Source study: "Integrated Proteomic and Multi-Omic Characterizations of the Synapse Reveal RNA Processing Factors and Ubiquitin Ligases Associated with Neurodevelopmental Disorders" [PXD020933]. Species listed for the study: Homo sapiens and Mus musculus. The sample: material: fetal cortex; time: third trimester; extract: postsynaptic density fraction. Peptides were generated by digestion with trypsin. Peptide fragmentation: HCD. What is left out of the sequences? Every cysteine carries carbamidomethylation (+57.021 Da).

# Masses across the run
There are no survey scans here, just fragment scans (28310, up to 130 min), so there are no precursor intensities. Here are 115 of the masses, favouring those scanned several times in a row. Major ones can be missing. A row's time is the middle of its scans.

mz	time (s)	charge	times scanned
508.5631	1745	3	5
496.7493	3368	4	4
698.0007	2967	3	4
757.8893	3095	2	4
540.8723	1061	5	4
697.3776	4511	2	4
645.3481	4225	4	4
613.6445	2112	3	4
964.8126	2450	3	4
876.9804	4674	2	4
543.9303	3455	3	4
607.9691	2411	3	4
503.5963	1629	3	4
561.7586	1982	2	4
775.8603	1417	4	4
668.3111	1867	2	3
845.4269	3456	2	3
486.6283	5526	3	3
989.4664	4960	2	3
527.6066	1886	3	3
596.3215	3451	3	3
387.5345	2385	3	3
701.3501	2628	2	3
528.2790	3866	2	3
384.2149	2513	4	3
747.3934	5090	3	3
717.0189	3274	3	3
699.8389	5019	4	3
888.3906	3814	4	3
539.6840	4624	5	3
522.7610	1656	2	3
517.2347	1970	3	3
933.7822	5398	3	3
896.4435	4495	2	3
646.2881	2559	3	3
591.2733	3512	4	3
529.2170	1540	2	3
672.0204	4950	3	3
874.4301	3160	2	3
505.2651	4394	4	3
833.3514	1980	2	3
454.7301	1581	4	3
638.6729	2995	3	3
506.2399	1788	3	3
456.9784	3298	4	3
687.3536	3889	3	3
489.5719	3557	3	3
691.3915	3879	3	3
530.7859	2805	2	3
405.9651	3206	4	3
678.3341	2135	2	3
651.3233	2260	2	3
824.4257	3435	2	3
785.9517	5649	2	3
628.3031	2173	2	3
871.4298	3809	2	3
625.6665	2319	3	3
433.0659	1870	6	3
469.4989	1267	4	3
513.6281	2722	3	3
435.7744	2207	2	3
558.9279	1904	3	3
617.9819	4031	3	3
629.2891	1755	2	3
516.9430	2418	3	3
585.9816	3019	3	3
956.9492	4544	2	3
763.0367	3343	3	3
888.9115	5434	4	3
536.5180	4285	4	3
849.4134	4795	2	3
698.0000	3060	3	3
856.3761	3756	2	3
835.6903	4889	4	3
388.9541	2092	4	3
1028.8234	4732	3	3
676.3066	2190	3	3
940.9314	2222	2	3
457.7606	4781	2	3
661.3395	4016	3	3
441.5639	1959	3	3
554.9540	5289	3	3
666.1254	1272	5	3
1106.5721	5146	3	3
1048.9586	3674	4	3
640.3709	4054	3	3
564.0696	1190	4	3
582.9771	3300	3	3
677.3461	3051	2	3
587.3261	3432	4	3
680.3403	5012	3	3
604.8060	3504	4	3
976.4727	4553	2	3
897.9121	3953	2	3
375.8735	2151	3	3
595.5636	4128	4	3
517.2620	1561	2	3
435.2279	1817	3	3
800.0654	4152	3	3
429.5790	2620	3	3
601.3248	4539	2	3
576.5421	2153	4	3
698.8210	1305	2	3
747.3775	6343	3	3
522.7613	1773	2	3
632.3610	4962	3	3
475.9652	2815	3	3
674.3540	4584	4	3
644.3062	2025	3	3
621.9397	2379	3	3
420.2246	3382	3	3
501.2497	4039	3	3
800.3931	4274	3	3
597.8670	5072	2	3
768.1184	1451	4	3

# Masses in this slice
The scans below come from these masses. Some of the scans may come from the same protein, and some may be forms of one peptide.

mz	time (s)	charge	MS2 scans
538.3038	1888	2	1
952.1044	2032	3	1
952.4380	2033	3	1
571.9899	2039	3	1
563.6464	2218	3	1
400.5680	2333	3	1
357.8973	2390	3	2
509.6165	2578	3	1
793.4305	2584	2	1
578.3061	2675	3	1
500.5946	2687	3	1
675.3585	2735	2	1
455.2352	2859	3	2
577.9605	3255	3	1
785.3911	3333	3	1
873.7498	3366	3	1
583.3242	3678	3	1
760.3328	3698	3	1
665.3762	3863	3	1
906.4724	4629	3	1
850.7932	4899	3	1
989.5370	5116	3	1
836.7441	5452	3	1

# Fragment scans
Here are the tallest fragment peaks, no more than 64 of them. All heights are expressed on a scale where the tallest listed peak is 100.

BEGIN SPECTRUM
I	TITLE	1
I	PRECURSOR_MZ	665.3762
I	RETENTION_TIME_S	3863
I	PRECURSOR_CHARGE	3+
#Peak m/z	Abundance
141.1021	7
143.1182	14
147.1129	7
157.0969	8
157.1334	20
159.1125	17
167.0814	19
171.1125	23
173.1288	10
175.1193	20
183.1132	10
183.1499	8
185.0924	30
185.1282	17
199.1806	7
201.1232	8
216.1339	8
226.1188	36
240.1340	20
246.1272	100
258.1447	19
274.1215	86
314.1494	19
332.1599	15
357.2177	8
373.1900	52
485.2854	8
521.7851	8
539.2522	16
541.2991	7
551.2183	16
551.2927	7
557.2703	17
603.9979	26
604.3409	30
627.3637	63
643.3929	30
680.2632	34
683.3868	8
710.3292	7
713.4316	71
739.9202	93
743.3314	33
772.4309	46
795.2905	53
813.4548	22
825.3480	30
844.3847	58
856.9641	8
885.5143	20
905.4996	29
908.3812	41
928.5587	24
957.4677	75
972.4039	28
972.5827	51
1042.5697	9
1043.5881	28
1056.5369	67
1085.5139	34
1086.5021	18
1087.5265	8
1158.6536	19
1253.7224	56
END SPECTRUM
First choice: IAPSFPQPLDSKPLLSQR (confidence 0.99)
Source protein: Leucine-rich repeat-containing protein 7 (LRRC7, Q96NW7)
Peak annotations:
ion	m/z
a2	157.1334
y1	175.1193
b2	185.1282
int(PSF-H2O)	314.1494
int(PSF)	332.1599
y6 2+	357.2177
int(FPQ)	373.1900
y4-H2O	485.2854
int(PLDSK)	541.2991
int(PSFPQ)	557.2703
y16 3+	603.9979
y11 2+	627.3637
y6	713.4316
y13 2+	739.9202
y14 2+	813.4548
y15 2+	856.9641
y16 2+	905.4996
y8	928.5587
y9	1043.5881
y11	1253.7224
Likely interfering peptide: FRYQDDFLLDESECR, charge 3, m/z 664.96; its peaks: y5 680.2632, b5 710.3292, y6 795.2905, b6 825.3480, y7 908.3812

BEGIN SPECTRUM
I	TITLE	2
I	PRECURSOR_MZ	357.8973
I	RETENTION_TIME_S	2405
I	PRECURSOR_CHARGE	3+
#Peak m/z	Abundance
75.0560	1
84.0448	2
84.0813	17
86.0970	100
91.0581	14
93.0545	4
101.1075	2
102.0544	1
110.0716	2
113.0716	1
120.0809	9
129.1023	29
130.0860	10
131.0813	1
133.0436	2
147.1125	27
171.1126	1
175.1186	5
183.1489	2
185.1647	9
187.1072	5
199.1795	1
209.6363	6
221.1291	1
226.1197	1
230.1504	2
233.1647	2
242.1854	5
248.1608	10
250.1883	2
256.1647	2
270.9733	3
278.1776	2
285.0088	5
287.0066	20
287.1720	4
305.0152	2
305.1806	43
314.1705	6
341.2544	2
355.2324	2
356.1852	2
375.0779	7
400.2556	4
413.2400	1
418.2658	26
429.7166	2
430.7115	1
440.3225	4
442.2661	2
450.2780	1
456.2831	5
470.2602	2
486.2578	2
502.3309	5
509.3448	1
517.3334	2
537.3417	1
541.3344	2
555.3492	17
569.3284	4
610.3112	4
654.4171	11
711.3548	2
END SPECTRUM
First choice: LKVVDVIGTK (confidence 0.99)
Source protein: cAMP-dependent protein kinase type II-beta regulatory subunit (PRKAR2B, P31323)
Peak annotations:
ion	m/z
Imm-K-NH3	84.0813
Imm-L/I	86.0970
Imm-K	101.1075
y1-H2O	129.1023
y1-NH3	130.0860
y1	147.1125
int(IG)	171.1126
y4 2+	209.6363
y2-H2O	230.1504
b2	242.1854
y2	248.1608
b5 2+	278.1776
y3-H2O	287.1720
y3	305.1806
int(VVD)	314.1705
b3	341.2544
y4-H2O	400.2556
int(VVDV)	413.2400
y4	418.2658
b4	440.3225
int(KVVD)	442.2661
y5	517.3334
b5-H2O	537.3417
b5	555.3492
b6	654.4171

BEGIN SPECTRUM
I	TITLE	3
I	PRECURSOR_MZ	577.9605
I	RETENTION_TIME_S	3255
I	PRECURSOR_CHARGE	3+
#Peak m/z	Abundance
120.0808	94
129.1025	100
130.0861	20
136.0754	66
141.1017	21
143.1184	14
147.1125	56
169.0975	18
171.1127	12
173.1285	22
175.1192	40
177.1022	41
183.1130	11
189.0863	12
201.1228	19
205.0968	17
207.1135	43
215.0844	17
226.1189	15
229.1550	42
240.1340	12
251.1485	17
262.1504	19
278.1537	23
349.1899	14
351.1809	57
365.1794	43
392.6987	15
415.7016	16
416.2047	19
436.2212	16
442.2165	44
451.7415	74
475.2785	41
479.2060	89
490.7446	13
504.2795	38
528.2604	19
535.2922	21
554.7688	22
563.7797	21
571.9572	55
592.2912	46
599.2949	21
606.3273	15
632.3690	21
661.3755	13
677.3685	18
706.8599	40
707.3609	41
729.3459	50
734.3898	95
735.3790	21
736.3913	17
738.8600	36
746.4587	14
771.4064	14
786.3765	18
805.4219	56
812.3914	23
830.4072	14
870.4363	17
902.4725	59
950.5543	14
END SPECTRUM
First choice: TEFTLRGFSSAKEMK (confidence 0.90)
Source protein: Matrilin-2 (Matn2, O08746, Mus musculus)
Peak annotations:
ion	m/z
Imm-F	120.0808
y1-H2O	129.1025
y1-NH3	130.0861
y1	147.1125
y2	278.1537
b4	479.2060
y4	535.2922
b10-H2O 2+	554.7688
b10 2+	563.7797
parent-H2O 3+	571.9572
b5	592.2912
b11 2+	599.2949
y5	606.3273
b7	805.4219

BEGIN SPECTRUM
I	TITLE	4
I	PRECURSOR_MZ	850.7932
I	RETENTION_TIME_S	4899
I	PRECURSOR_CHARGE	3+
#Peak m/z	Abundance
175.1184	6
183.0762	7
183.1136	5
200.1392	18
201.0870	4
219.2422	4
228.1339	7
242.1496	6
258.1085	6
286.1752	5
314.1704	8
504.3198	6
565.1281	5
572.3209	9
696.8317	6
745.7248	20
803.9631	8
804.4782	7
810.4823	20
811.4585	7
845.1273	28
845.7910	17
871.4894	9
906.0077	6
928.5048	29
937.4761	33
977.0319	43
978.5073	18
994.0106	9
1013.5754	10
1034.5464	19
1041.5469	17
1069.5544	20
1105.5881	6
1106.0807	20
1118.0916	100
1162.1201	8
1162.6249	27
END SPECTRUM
First choice: QVLQEPDFAQSLLRDPNTPIIR (confidence 0.90)
Source protein: Frizzled-3 (FZD3, Q9NPG1)
Peak annotations:
ion	m/z
y1	175.1184
a2	200.1392
b2	228.1339
y7	810.4823
parent-NH3 3+	845.1273
y16 2+	928.5048
y17 2+	977.0319
y18 2+	1041.5469
y19 2+	1105.5881
y20 2+	1162.1201

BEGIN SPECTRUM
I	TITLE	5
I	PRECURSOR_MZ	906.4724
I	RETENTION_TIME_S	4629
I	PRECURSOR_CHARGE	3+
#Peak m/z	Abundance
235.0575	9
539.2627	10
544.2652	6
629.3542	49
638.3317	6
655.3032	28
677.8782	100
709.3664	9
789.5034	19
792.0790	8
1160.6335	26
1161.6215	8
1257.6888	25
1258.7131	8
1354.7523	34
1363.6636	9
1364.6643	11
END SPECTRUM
First choice: VAPSPWAPSSPTGQPPPGAQSSVVIFR (confidence 0.60)
Source protein: PH and SEC7 domain-containing protein 1 (PSD, A5PKW4), if the peptide is right
Peak annotations:
ion	m/z
int(PSPWA)	539.2627
y12 2+	629.3542
b6	638.3317
y13 2+	677.8782
b7	709.3664
y11	1160.6335
y12	1257.6888
y13	1354.7523
b14	1363.6636
b14 iso1	1364.6643

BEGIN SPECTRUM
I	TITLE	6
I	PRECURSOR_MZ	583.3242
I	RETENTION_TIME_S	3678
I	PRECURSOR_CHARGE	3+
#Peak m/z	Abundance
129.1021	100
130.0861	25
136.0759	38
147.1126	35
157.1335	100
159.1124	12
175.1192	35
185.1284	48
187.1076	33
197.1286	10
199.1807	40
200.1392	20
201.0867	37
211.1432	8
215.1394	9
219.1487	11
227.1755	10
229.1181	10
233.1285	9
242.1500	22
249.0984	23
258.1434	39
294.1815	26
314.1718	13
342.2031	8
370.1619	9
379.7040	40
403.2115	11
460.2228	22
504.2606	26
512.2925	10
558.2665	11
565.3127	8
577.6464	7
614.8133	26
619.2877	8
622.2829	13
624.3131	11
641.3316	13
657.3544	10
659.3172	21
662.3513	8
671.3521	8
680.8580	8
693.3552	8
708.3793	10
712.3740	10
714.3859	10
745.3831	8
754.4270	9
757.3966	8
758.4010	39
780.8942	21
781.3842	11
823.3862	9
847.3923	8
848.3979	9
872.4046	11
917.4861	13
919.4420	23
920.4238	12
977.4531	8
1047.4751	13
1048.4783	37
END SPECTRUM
First choice: NRLQEACKDILLFK (confidence 0.99)
Source protein: cAMP-dependent protein kinase type II-beta regulatory subunit (PRKAR2B, P31323)
Peak annotations:
ion	m/z
y1-H2O	129.1021
y1-NH3	130.0861
y1	147.1126
y2	294.1815
b4	512.2925
b9 2+	558.2665
parent-NH3 3+	577.6464
b10 2+	614.8133
b5-NH3	624.3131
b5	641.3316
b11-H2O 2+	662.3513
b11 2+	671.3521
b6	712.3740
b7	872.4046

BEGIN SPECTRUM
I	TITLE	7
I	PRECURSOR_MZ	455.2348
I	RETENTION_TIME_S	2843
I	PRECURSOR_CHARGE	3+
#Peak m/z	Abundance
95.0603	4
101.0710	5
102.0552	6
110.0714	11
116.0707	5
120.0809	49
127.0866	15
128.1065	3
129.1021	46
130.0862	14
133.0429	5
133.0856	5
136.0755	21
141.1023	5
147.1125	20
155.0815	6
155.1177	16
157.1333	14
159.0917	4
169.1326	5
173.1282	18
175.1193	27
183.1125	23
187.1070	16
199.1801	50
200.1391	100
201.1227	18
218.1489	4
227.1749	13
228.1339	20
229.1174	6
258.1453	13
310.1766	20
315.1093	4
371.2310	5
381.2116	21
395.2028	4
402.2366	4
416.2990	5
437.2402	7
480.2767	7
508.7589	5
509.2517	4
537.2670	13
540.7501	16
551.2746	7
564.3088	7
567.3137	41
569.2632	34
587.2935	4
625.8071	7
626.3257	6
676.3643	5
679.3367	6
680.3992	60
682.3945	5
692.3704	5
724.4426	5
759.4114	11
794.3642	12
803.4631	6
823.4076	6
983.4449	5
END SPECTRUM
First choice: LLGPCMEIM(+15.99)KR (confidence 0.95)
Source protein: cAMP-dependent protein kinase type II-beta regulatory subunit (PRKAR2B, P31323)
Peak annotations:
ion	m/z
Imm-E	102.0552
Imm-C(cam)	133.0429
y1	175.1193
a2	199.1801
b2	227.1749
y9-CH4SO 2+	537.2670
y8 2+	540.7501
y9 2+	569.2632
y10 2+	625.8071
y5	692.3704
y6-CH4SO	759.4114
y6	823.4076
y7	983.4449

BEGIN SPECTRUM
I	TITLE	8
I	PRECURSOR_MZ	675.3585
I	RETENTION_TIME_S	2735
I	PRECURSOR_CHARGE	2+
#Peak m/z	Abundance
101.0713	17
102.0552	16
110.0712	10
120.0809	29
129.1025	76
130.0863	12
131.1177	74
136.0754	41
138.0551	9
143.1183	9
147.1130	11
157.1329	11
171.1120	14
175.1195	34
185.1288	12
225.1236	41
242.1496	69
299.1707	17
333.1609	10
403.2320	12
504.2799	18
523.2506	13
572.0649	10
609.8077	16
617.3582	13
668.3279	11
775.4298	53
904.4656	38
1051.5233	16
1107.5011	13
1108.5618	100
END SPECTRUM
First choice: LQGFEGTLTAQGK (confidence 0.99)
Source protein: Kalirin (KALRN, O60229)
Peak annotations:
ion	m/z
Imm-Q	101.0713
Imm-E	102.0552
Imm-F	120.0809
y1-H2O	129.1025
y1-NH3	130.0863
y1	147.1130
b2-NH3	225.1236
b2	242.1496
b3	299.1707
y4	403.2320
y5	504.2799
y12-H2O 2+	609.8077
y6	617.3582
y8	775.4298
y9	904.4656
y10	1051.5233
y11	1108.5618

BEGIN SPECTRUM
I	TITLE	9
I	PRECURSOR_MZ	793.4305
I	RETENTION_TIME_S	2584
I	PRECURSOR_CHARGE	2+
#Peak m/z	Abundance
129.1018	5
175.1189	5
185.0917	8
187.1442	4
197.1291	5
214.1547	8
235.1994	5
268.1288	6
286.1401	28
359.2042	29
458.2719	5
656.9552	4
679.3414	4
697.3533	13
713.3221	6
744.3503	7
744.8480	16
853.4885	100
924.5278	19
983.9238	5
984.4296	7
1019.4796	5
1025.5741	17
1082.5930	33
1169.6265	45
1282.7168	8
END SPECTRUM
First choice: TTTLSGTAPAAGVVPSR (confidence 0.99)
Source protein: Microtubule-associated protein 4 (MAP4, P27816)
Peak annotations:
ion	m/z
y1	175.1189
b2-H2O	185.0917
int(VP)	197.1291
b3-H2O	286.1401
y3	359.2042
y4	458.2719
y9	853.4885
y10	924.5278
y11	1025.5741
y12	1082.5930
y13	1169.6265
y14	1282.7168

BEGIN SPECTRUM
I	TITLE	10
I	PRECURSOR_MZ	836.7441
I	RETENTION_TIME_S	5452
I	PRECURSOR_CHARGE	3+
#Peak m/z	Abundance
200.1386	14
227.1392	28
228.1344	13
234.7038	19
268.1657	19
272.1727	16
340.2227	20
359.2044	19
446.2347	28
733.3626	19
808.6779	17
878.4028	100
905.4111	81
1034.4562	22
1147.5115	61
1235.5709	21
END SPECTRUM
First choice: LATLFGGPADTGFLNQGDTWSSPR (confidence 0.90)
Source protein: PH and SEC7 domain-containing protein 1 (PSD, A5PKW4)
Peak annotations:
ion	m/z
int(LN-CO)	200.1386
int(LN)	228.1344
b3-H2O	268.1657
y2	272.1727
y3	359.2044
y4	446.2347
y6	733.3626
y8	905.4111
y10	1147.5115

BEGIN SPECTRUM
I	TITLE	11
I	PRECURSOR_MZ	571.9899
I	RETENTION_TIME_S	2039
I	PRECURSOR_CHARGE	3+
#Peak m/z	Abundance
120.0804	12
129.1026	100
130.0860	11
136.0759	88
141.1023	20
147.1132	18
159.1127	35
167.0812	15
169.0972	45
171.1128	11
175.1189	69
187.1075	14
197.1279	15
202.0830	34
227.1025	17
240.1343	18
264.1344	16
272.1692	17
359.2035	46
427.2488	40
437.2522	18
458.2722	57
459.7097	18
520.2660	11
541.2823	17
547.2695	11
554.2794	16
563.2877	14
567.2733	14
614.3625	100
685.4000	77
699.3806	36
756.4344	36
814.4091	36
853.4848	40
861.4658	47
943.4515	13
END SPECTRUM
Compared with scan 9, the neutral mass is about 128.10 Da heavier. Shared peaks include that scan's y1, y3, y4 and y9.
First choice: KTTTLSGTAPAAGVVPSR (confidence 0.90)
Source protein: Microtubule-associated protein 4 (MAP4, P27816)
Peak annotations:
ion	m/z
int(AP-CO)	141.1023
int(AP)	169.0972
y1	175.1189
int(VP)	197.1279
int(APA)	240.1343
y3	359.2035
y9 2+	427.2488
y4	458.2722
y6	614.3625
y7	685.4000
y8	756.4344
y9	853.4848
b9	861.4658

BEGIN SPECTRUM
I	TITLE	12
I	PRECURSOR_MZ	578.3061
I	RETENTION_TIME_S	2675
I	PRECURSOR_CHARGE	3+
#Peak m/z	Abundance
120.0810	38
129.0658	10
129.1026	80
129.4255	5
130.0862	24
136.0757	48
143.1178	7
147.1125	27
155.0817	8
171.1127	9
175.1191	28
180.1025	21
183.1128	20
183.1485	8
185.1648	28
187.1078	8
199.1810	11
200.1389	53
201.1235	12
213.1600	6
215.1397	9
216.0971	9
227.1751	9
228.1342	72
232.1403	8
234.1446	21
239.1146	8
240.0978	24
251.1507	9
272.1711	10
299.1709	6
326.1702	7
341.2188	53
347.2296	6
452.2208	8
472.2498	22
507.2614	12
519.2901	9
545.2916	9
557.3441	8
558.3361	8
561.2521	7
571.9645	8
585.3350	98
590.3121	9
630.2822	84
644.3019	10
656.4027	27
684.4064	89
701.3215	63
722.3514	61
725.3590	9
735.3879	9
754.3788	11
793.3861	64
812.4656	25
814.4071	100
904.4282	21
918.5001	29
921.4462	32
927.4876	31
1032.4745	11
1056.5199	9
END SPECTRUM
First choice: SRDLLVQQASQCLSK (confidence 0.99)
Source protein: Heterogeneous nuclear ribonucleoprotein U-like protein 2 (HNRNPUL2, Q1KMD3)
Peak annotations:
ion	m/z
y1-H2O	129.1026
y1-NH3	130.0862
y1	147.1125
y2	234.1446
int(LVQ)	341.2188
y3	347.2296
y8-H2O 2+	452.2208
b4	472.2498
y4	507.2614
a5	557.3441
b5	585.3350
b6	684.4064
y6	722.3514
y7	793.3861
b7	812.4656
y8-NH3	904.4282
y8	921.4462
y9-NH3	1032.4745

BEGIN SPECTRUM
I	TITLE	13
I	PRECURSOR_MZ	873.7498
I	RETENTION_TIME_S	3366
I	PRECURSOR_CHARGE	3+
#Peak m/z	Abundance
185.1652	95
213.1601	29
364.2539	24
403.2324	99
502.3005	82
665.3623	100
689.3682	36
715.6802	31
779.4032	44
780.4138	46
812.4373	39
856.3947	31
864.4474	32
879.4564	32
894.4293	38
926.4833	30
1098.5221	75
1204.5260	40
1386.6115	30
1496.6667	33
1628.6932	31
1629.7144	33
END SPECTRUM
First choice: LVKDGEHVIDQGDDGDNFYVIDR (confidence 0.90)
Source protein: cAMP-dependent protein kinase type II-beta regulatory subunit (PRKAR2B, P31323)
Peak annotations:
ion	m/z
a2	185.1652
b2	213.1601
y3	403.2324
y4	502.3005
y5	665.3623
b7	779.4032
y6	812.4373
y7	926.4833
y9	1098.5221
y14	1628.6932

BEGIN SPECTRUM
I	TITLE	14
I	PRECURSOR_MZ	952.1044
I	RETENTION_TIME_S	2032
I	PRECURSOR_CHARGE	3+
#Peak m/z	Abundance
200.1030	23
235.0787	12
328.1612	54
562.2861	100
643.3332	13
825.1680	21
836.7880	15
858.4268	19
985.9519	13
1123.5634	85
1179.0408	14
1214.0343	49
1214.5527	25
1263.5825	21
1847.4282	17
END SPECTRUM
First choice: AQQVAEQQSQQECGGTPPASQSPFHR via the M+1 peak (confidence 0.90)
Source protein: Rho GTPase-activating protein 33 (ARHGAP33, O14559)
Peak annotations:
ion	m/z
b2	200.1030
b3	328.1612
y10 2+	562.2861
y5	643.3332
y7	858.4268
y18 2+	985.9519
y10	1123.5634
y22 2+	1214.0343
y23 2+	1263.5825

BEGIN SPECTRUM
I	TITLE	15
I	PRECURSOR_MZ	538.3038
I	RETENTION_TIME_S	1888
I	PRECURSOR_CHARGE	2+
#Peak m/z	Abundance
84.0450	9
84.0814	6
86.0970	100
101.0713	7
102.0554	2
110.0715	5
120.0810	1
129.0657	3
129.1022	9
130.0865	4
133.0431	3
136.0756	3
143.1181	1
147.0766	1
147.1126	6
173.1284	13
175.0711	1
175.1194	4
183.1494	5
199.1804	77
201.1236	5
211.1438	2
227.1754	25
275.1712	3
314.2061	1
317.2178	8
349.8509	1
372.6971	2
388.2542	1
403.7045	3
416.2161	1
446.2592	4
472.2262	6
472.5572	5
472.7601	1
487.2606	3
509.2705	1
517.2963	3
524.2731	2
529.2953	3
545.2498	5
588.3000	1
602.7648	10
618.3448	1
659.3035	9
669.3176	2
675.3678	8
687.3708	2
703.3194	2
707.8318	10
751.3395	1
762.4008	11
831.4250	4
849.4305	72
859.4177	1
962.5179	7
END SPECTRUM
First choice: LLSSGTAEGLK (confidence 0.99)
Source protein: IgLON family member 5 (IGLON5, A6NGN9)
Peak annotations:
ion	m/z
Imm-E-H2O	84.0450
Imm-K-NH3	84.0814
Imm-L/I	86.0970
Imm-E	102.0554
y1-H2O	129.1022
y1-NH3	130.0865
int(SS-CO)	147.0766
y1	147.1126
int(LS-CO)	173.1284
int(SS)	175.0711
a2	199.1804
int(LS)	201.1236
b2	227.1754
b3	314.2061
y3	317.2178
y8-H2O 2+	372.6971
y9-H2O 2+	416.2161
y4	446.2592
y10-H2O 2+	472.7601
y5	517.2963
parent-H2O 2+	529.2953
y6	618.3448
y7	675.3678
y8	762.4008
y9-H2O	831.4250
y9	849.4305
y10	962.5179

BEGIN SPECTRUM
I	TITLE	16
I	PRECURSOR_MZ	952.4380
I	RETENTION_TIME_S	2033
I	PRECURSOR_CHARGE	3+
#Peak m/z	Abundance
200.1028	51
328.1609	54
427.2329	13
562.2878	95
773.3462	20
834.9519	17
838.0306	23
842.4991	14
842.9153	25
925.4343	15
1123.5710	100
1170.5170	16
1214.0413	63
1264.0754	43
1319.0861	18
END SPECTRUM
First choice: AQQVAEQQSQQECGGTPPASQSPFHR via the M+2 peak (confidence 0.60)
Source protein: Rho GTPase-activating protein 33 (ARHGAP33, O14559), if the peptide is right
Peak annotations:
ion	m/z
b2	200.1028
b3	328.1609
b4	427.2329
y10 2+	562.2878
y10	1123.5710
y22 2+	1214.0413
y24-NH3 2+	1319.0861

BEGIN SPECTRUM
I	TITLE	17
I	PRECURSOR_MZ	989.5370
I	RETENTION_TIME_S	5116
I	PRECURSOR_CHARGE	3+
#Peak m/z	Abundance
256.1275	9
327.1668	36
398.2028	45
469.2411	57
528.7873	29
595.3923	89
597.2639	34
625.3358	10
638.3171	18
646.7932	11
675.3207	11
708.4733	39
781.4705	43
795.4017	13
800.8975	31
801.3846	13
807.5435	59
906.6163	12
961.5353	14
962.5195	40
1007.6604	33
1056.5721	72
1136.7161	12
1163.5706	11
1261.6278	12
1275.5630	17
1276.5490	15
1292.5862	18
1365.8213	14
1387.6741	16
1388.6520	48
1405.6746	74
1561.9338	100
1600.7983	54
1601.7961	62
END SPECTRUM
First choice: QHLGQQGADEEVIPVTQETVVLPLPIR (confidence 0.90)
Source protein: UPF0606 protein KIAA1549L (KIAA1549L, Q6ZVL6)
Peak annotations:
ion	m/z
y5	595.3923
b11 2+	597.2639
b12 2+	646.7932
b6-NH3	675.3207
y6	708.4733
y14 2+	781.4705
y7	807.5435
y8	906.6163
y9	1007.6604
y10	1136.7161
b12-NH3	1275.5630
b12	1292.5862
y12	1365.8213
b13-H2O	1387.6741
b13-NH3	1388.6520
b13	1405.6746
y14	1561.9338
b15	1601.7961

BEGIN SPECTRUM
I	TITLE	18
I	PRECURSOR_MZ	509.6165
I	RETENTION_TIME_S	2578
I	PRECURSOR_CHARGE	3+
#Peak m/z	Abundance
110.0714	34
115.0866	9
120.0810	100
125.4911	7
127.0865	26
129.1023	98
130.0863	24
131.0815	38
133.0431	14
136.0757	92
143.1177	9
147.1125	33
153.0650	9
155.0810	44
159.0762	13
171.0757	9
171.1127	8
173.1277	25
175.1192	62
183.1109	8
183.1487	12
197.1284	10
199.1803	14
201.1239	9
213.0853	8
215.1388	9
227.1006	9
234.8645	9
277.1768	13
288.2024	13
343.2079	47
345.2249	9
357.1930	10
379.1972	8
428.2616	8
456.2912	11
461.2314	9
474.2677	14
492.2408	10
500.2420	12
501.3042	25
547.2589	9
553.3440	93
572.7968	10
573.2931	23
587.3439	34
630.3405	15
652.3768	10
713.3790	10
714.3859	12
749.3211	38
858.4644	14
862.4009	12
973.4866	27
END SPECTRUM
First choice: LRLEASTSDPLPAR via the M+1 peak (confidence 0.85)
Source protein: PH and SEC7 domain-containing protein 1 (PSD, A5PKW4)
Peak annotations:
ion	m/z
b2-NH3 2+	127.0865
y1	175.1192
y5 2+	277.1768
y3	343.2079
y4	456.2912
y5	553.3440
b6-H2O	652.3768
b8	858.4644
b9	973.4866

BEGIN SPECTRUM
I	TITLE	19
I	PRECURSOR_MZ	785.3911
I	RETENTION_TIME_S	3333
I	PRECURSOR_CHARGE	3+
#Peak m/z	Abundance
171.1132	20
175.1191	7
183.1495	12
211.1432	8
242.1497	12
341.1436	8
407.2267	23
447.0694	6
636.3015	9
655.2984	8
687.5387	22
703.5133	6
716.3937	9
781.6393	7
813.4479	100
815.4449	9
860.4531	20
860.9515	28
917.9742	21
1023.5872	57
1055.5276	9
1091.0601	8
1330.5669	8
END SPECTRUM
First choice: STDSLDGPGEGSVQPLPTAGGPSVK via the M+1 peak (confidence 0.60)
Source protein: Rho GTPase-activating protein 33 (ARHGAP33, O14559), if the peptide is right
Peak annotations:
ion	m/z
int(PL-CO)	183.1495
int(PL)	211.1432
int(GPGE)	341.1436
y9 2+	407.2267
y8	716.3937
y9	813.4479
y11	1023.5872
b14	1330.5669

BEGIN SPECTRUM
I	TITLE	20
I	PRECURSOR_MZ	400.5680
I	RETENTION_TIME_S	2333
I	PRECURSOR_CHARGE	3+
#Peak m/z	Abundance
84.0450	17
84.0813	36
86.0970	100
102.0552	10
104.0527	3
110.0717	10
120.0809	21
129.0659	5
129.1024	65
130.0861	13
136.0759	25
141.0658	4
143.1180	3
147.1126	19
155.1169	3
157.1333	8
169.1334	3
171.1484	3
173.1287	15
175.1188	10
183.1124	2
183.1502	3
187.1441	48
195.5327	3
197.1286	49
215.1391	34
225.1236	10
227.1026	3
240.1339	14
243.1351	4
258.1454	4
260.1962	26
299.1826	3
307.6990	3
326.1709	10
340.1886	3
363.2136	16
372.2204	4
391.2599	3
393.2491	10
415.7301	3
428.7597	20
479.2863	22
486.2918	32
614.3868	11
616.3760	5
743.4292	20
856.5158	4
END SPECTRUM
First choice: ELTLEKPELK (confidence 0.99)
Source protein: Spectrin beta chain, non-erythrocytic 2 (SPTBN2, O15020)
Peak annotations:
ion	m/z
Imm-E-H2O	84.0450
Imm-K-NH3	84.0813
Imm-L/I	86.0970
a1	102.0552
y1-H2O	129.1024
y1-NH3	130.0861
y1	147.1126
a2	215.1391
b2-H2O	225.1236
int(PE)	227.1026
int(EK-H2O)	240.1339
b2	243.1351
int(EK)	258.1454
y2	260.1962
y5-NH3 2+	299.1826
y5 2+	307.6990
b3-H2O	326.1709
int(PEL)	340.1886
y6-H2O 2+	363.2136
y6 2+	372.2204
y7 2+	428.7597
y8 2+	479.2863
y4	486.2918
y5	614.3868
y6	743.4292
y7	856.5158

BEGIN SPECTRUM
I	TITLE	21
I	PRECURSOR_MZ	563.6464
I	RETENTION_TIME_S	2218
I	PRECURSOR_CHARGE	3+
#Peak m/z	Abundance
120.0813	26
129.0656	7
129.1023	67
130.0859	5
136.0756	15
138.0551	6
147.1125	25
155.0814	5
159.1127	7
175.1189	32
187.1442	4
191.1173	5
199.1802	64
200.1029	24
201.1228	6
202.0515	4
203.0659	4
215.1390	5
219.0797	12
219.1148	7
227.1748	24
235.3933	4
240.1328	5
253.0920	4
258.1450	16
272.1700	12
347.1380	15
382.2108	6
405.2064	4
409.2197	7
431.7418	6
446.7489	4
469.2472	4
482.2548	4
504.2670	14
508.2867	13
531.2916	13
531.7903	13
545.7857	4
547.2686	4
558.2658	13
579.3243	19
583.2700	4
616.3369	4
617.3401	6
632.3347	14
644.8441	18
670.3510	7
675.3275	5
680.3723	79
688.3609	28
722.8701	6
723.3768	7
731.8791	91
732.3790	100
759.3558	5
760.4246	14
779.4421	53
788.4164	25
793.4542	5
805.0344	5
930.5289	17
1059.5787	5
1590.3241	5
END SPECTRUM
Relative to scan 15, the neutral mass is about 613.32 Da heavier. Recurring here: scan 15's b2. Moved by the same mass: scan 15's y1 to 760.4246 (y6 here), y3 to 930.5289 (y8 here), y4 to 1059.5787 (y9 here).
First choice: LLSSGTAEGLKVQTER (confidence 0.99)
Source protein: IgLON family member 5 (IGLON5, A6NGN9)
Peak annotations:
ion	m/z
y1	175.1189
a2	199.1802
b2	227.1748
y3	405.2064
y11 2+	616.3369
y5	632.3347
y12 2+	644.8441
y13 2+	688.3609
y14-H2O 2+	722.8701
y14-H2O 2+ iso1	723.3768
y14 2+	731.8791
y14 2+ iso1	732.3790
y6	760.4246
y15 2+	788.4164
y8	930.5289
y9	1059.5787

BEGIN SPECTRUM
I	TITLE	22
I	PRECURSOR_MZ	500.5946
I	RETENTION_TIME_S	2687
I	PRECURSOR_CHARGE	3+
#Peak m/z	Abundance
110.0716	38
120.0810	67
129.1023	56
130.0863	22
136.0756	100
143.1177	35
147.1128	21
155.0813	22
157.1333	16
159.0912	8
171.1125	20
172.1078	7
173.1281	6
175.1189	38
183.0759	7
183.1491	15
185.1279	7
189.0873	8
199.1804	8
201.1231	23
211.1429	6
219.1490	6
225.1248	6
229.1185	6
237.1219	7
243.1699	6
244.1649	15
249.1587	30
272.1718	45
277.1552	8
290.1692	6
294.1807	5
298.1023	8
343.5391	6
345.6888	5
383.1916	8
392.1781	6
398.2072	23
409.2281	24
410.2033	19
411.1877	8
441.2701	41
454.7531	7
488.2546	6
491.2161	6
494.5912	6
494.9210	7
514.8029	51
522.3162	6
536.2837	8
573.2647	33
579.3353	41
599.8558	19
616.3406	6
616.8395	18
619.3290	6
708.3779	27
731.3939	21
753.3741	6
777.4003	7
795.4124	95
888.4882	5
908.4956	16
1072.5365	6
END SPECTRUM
First choice: QADLYISEGLHPR via the M+1 peak (confidence 0.90)
Source protein: T-complex protein 1 subunit zeta (CCT6A, P40227) (or a close relative)
Peak annotations:
ion	m/z
Imm-H	110.0716
Imm-Y	136.0756
int(GL-CO)	143.1177
int(GL)	171.1125
a2	172.1078
int(IS-CO)	173.1281
y1	175.1189
b2-NH3	183.0759
int(IS)	201.1231
int(DL)	229.1185
int(LY-CO)	249.1587
y2	272.1718
int(LY)	277.1552
y5 2+	290.1692
b3-NH3	298.1023
y6-H2O 2+	345.6888
y7 2+	398.2072
y3	409.2281
b4-H2O	410.2033
b4-NH3	411.1877
y8 2+	454.7531
parent-NH3 3+	494.5912
parent-NH3 3+ iso1	494.9210
y4	522.3162
y9 2+	536.2837
b5-H2O	573.2647
y5	579.3353
y6	708.3779
y7-H2O	777.4003
y7	795.4124
y8	908.4956
b10-H2O	1072.5365

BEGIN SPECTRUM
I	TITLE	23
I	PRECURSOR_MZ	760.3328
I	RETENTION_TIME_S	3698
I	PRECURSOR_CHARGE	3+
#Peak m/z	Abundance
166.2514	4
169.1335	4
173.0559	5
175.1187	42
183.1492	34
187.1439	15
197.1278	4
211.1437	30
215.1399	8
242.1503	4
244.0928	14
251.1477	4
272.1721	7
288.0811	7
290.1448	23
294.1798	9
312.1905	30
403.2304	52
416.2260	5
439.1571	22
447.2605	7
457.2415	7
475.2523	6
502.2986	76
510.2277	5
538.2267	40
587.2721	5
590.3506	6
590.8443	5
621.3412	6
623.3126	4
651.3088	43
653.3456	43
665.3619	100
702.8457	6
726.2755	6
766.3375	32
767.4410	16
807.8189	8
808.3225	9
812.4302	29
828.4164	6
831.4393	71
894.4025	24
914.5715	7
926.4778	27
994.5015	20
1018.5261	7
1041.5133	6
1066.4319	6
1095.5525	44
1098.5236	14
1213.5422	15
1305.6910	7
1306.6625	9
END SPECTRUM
Against scan 13, the neutral mass is about 340.25 Da lighter. Recurring here: that scan's y3, y4, y5, y6, y7 and y9. Shifted by that mass: that scan's b7 to 439.1571 (b4 here).
First choice: DGEHVIDQGDDGDNFYVIDR (confidence 0.99)
Source protein: cAMP-dependent protein kinase type II-beta regulatory subunit (PRKAR2B, P31323)
Peak annotations:
ion	m/z
b2	173.0559
y1	175.1187
int(DQ)	244.0928
int(GDD)	288.0811
y2	290.1448
y3	403.2304
b4	439.1571
y4	502.2986
a5	510.2277
b5	538.2267
a6	623.3126
b6	651.3088
y5	665.3619
b7	766.3375
b15 2+	807.8189
b15 2+ iso1	808.3225
y6	812.4302
b8	894.4025
y7	926.4778
y9	1098.5236
y10	1213.5422

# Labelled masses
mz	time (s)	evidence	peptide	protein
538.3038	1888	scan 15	LLSSGTAEGLK	IGLON5
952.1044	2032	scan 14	AQQVAEQQSQQECGGTPPASQSPFHR via the M+1 peak	ARHGAP33
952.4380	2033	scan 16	AQQVAEQQSQQECGGTPPASQSPFHR via the M+2 peak (uncertain)	ARHGAP33, if the peptide is right
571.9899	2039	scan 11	KTTTLSGTAPAAGVVPSR	MAP4
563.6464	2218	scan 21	LLSSGTAEGLKVQTER	IGLON5
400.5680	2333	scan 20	ELTLEKPELK	SPTBN2
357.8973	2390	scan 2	LKVVDVIGTK	PRKAR2B
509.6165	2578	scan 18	LRLEASTSDPLPAR via the M+1 peak	PSD
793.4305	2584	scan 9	TTTLSGTAPAAGVVPSR	MAP4
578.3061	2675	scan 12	SRDLLVQQASQCLSK	HNRNPUL2
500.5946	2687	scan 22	QADLYISEGLHPR via the M+1 peak	CCT6A (or a close relative)
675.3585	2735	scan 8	LQGFEGTLTAQGK	KALRN
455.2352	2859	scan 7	LLGPCMEIM(+15.99)KR	PRKAR2B
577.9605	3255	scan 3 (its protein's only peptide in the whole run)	TEFTLRGFSSAKEMK	Matn2 (rests on one peptide)
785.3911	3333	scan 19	STDSLDGPGEGSVQPLPTAGGPSVK via the M+1 peak (uncertain)	ARHGAP33, if the peptide is right
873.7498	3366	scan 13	LVKDGEHVIDQGDDGDNFYVIDR	PRKAR2B
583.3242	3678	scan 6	NRLQEACKDILLFK	PRKAR2B
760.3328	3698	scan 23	DGEHVIDQGDDGDNFYVIDR	PRKAR2B
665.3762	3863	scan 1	IAPSFPQPLDSKPLLSQR	LRRC7
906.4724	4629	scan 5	VAPSPWAPSSPTGQPPPGAQSSVVIFR (uncertain)	PSD, if the peptide is right
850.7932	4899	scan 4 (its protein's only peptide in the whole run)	QVLQEPDFAQSLLRDPNTPIIR	FZD3 (rests on one peptide)
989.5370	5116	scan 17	QHLGQQGADEEVIPVTQETVVLPLPIR	KIAA1549L
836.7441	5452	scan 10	LATLFGGPADTGFLNQGDTWSSPR	PSD

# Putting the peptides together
- Scans 2, 6, 7, 13 and 23: 5 peptides of cAMP-dependent protein kinase type II-beta regulatory subunit (PRKAR2B, P31323). These scans cover residues 143-156, 174-196, 286-295 and 384-394 of its 418 residues.
- Scans 9 and 11: 2 peptides of Microtubule-associated protein 4 (MAP4, P27816). These scans cover residues 871-888 of its 1152 residues.
- Scans 10 and 18: 2 peptides of PH and SEC7 domain-containing protein 1 (PSD, A5PKW4). These scans cover residues 149-162 and 203-226 of its 1024 residues. Scan 5 may belong here too.
- Scans 15 and 21: 2 peptides of IgLON family member 5 (IGLON5, A6NGN9). These scans cover residues 256-271 of its 336 residues.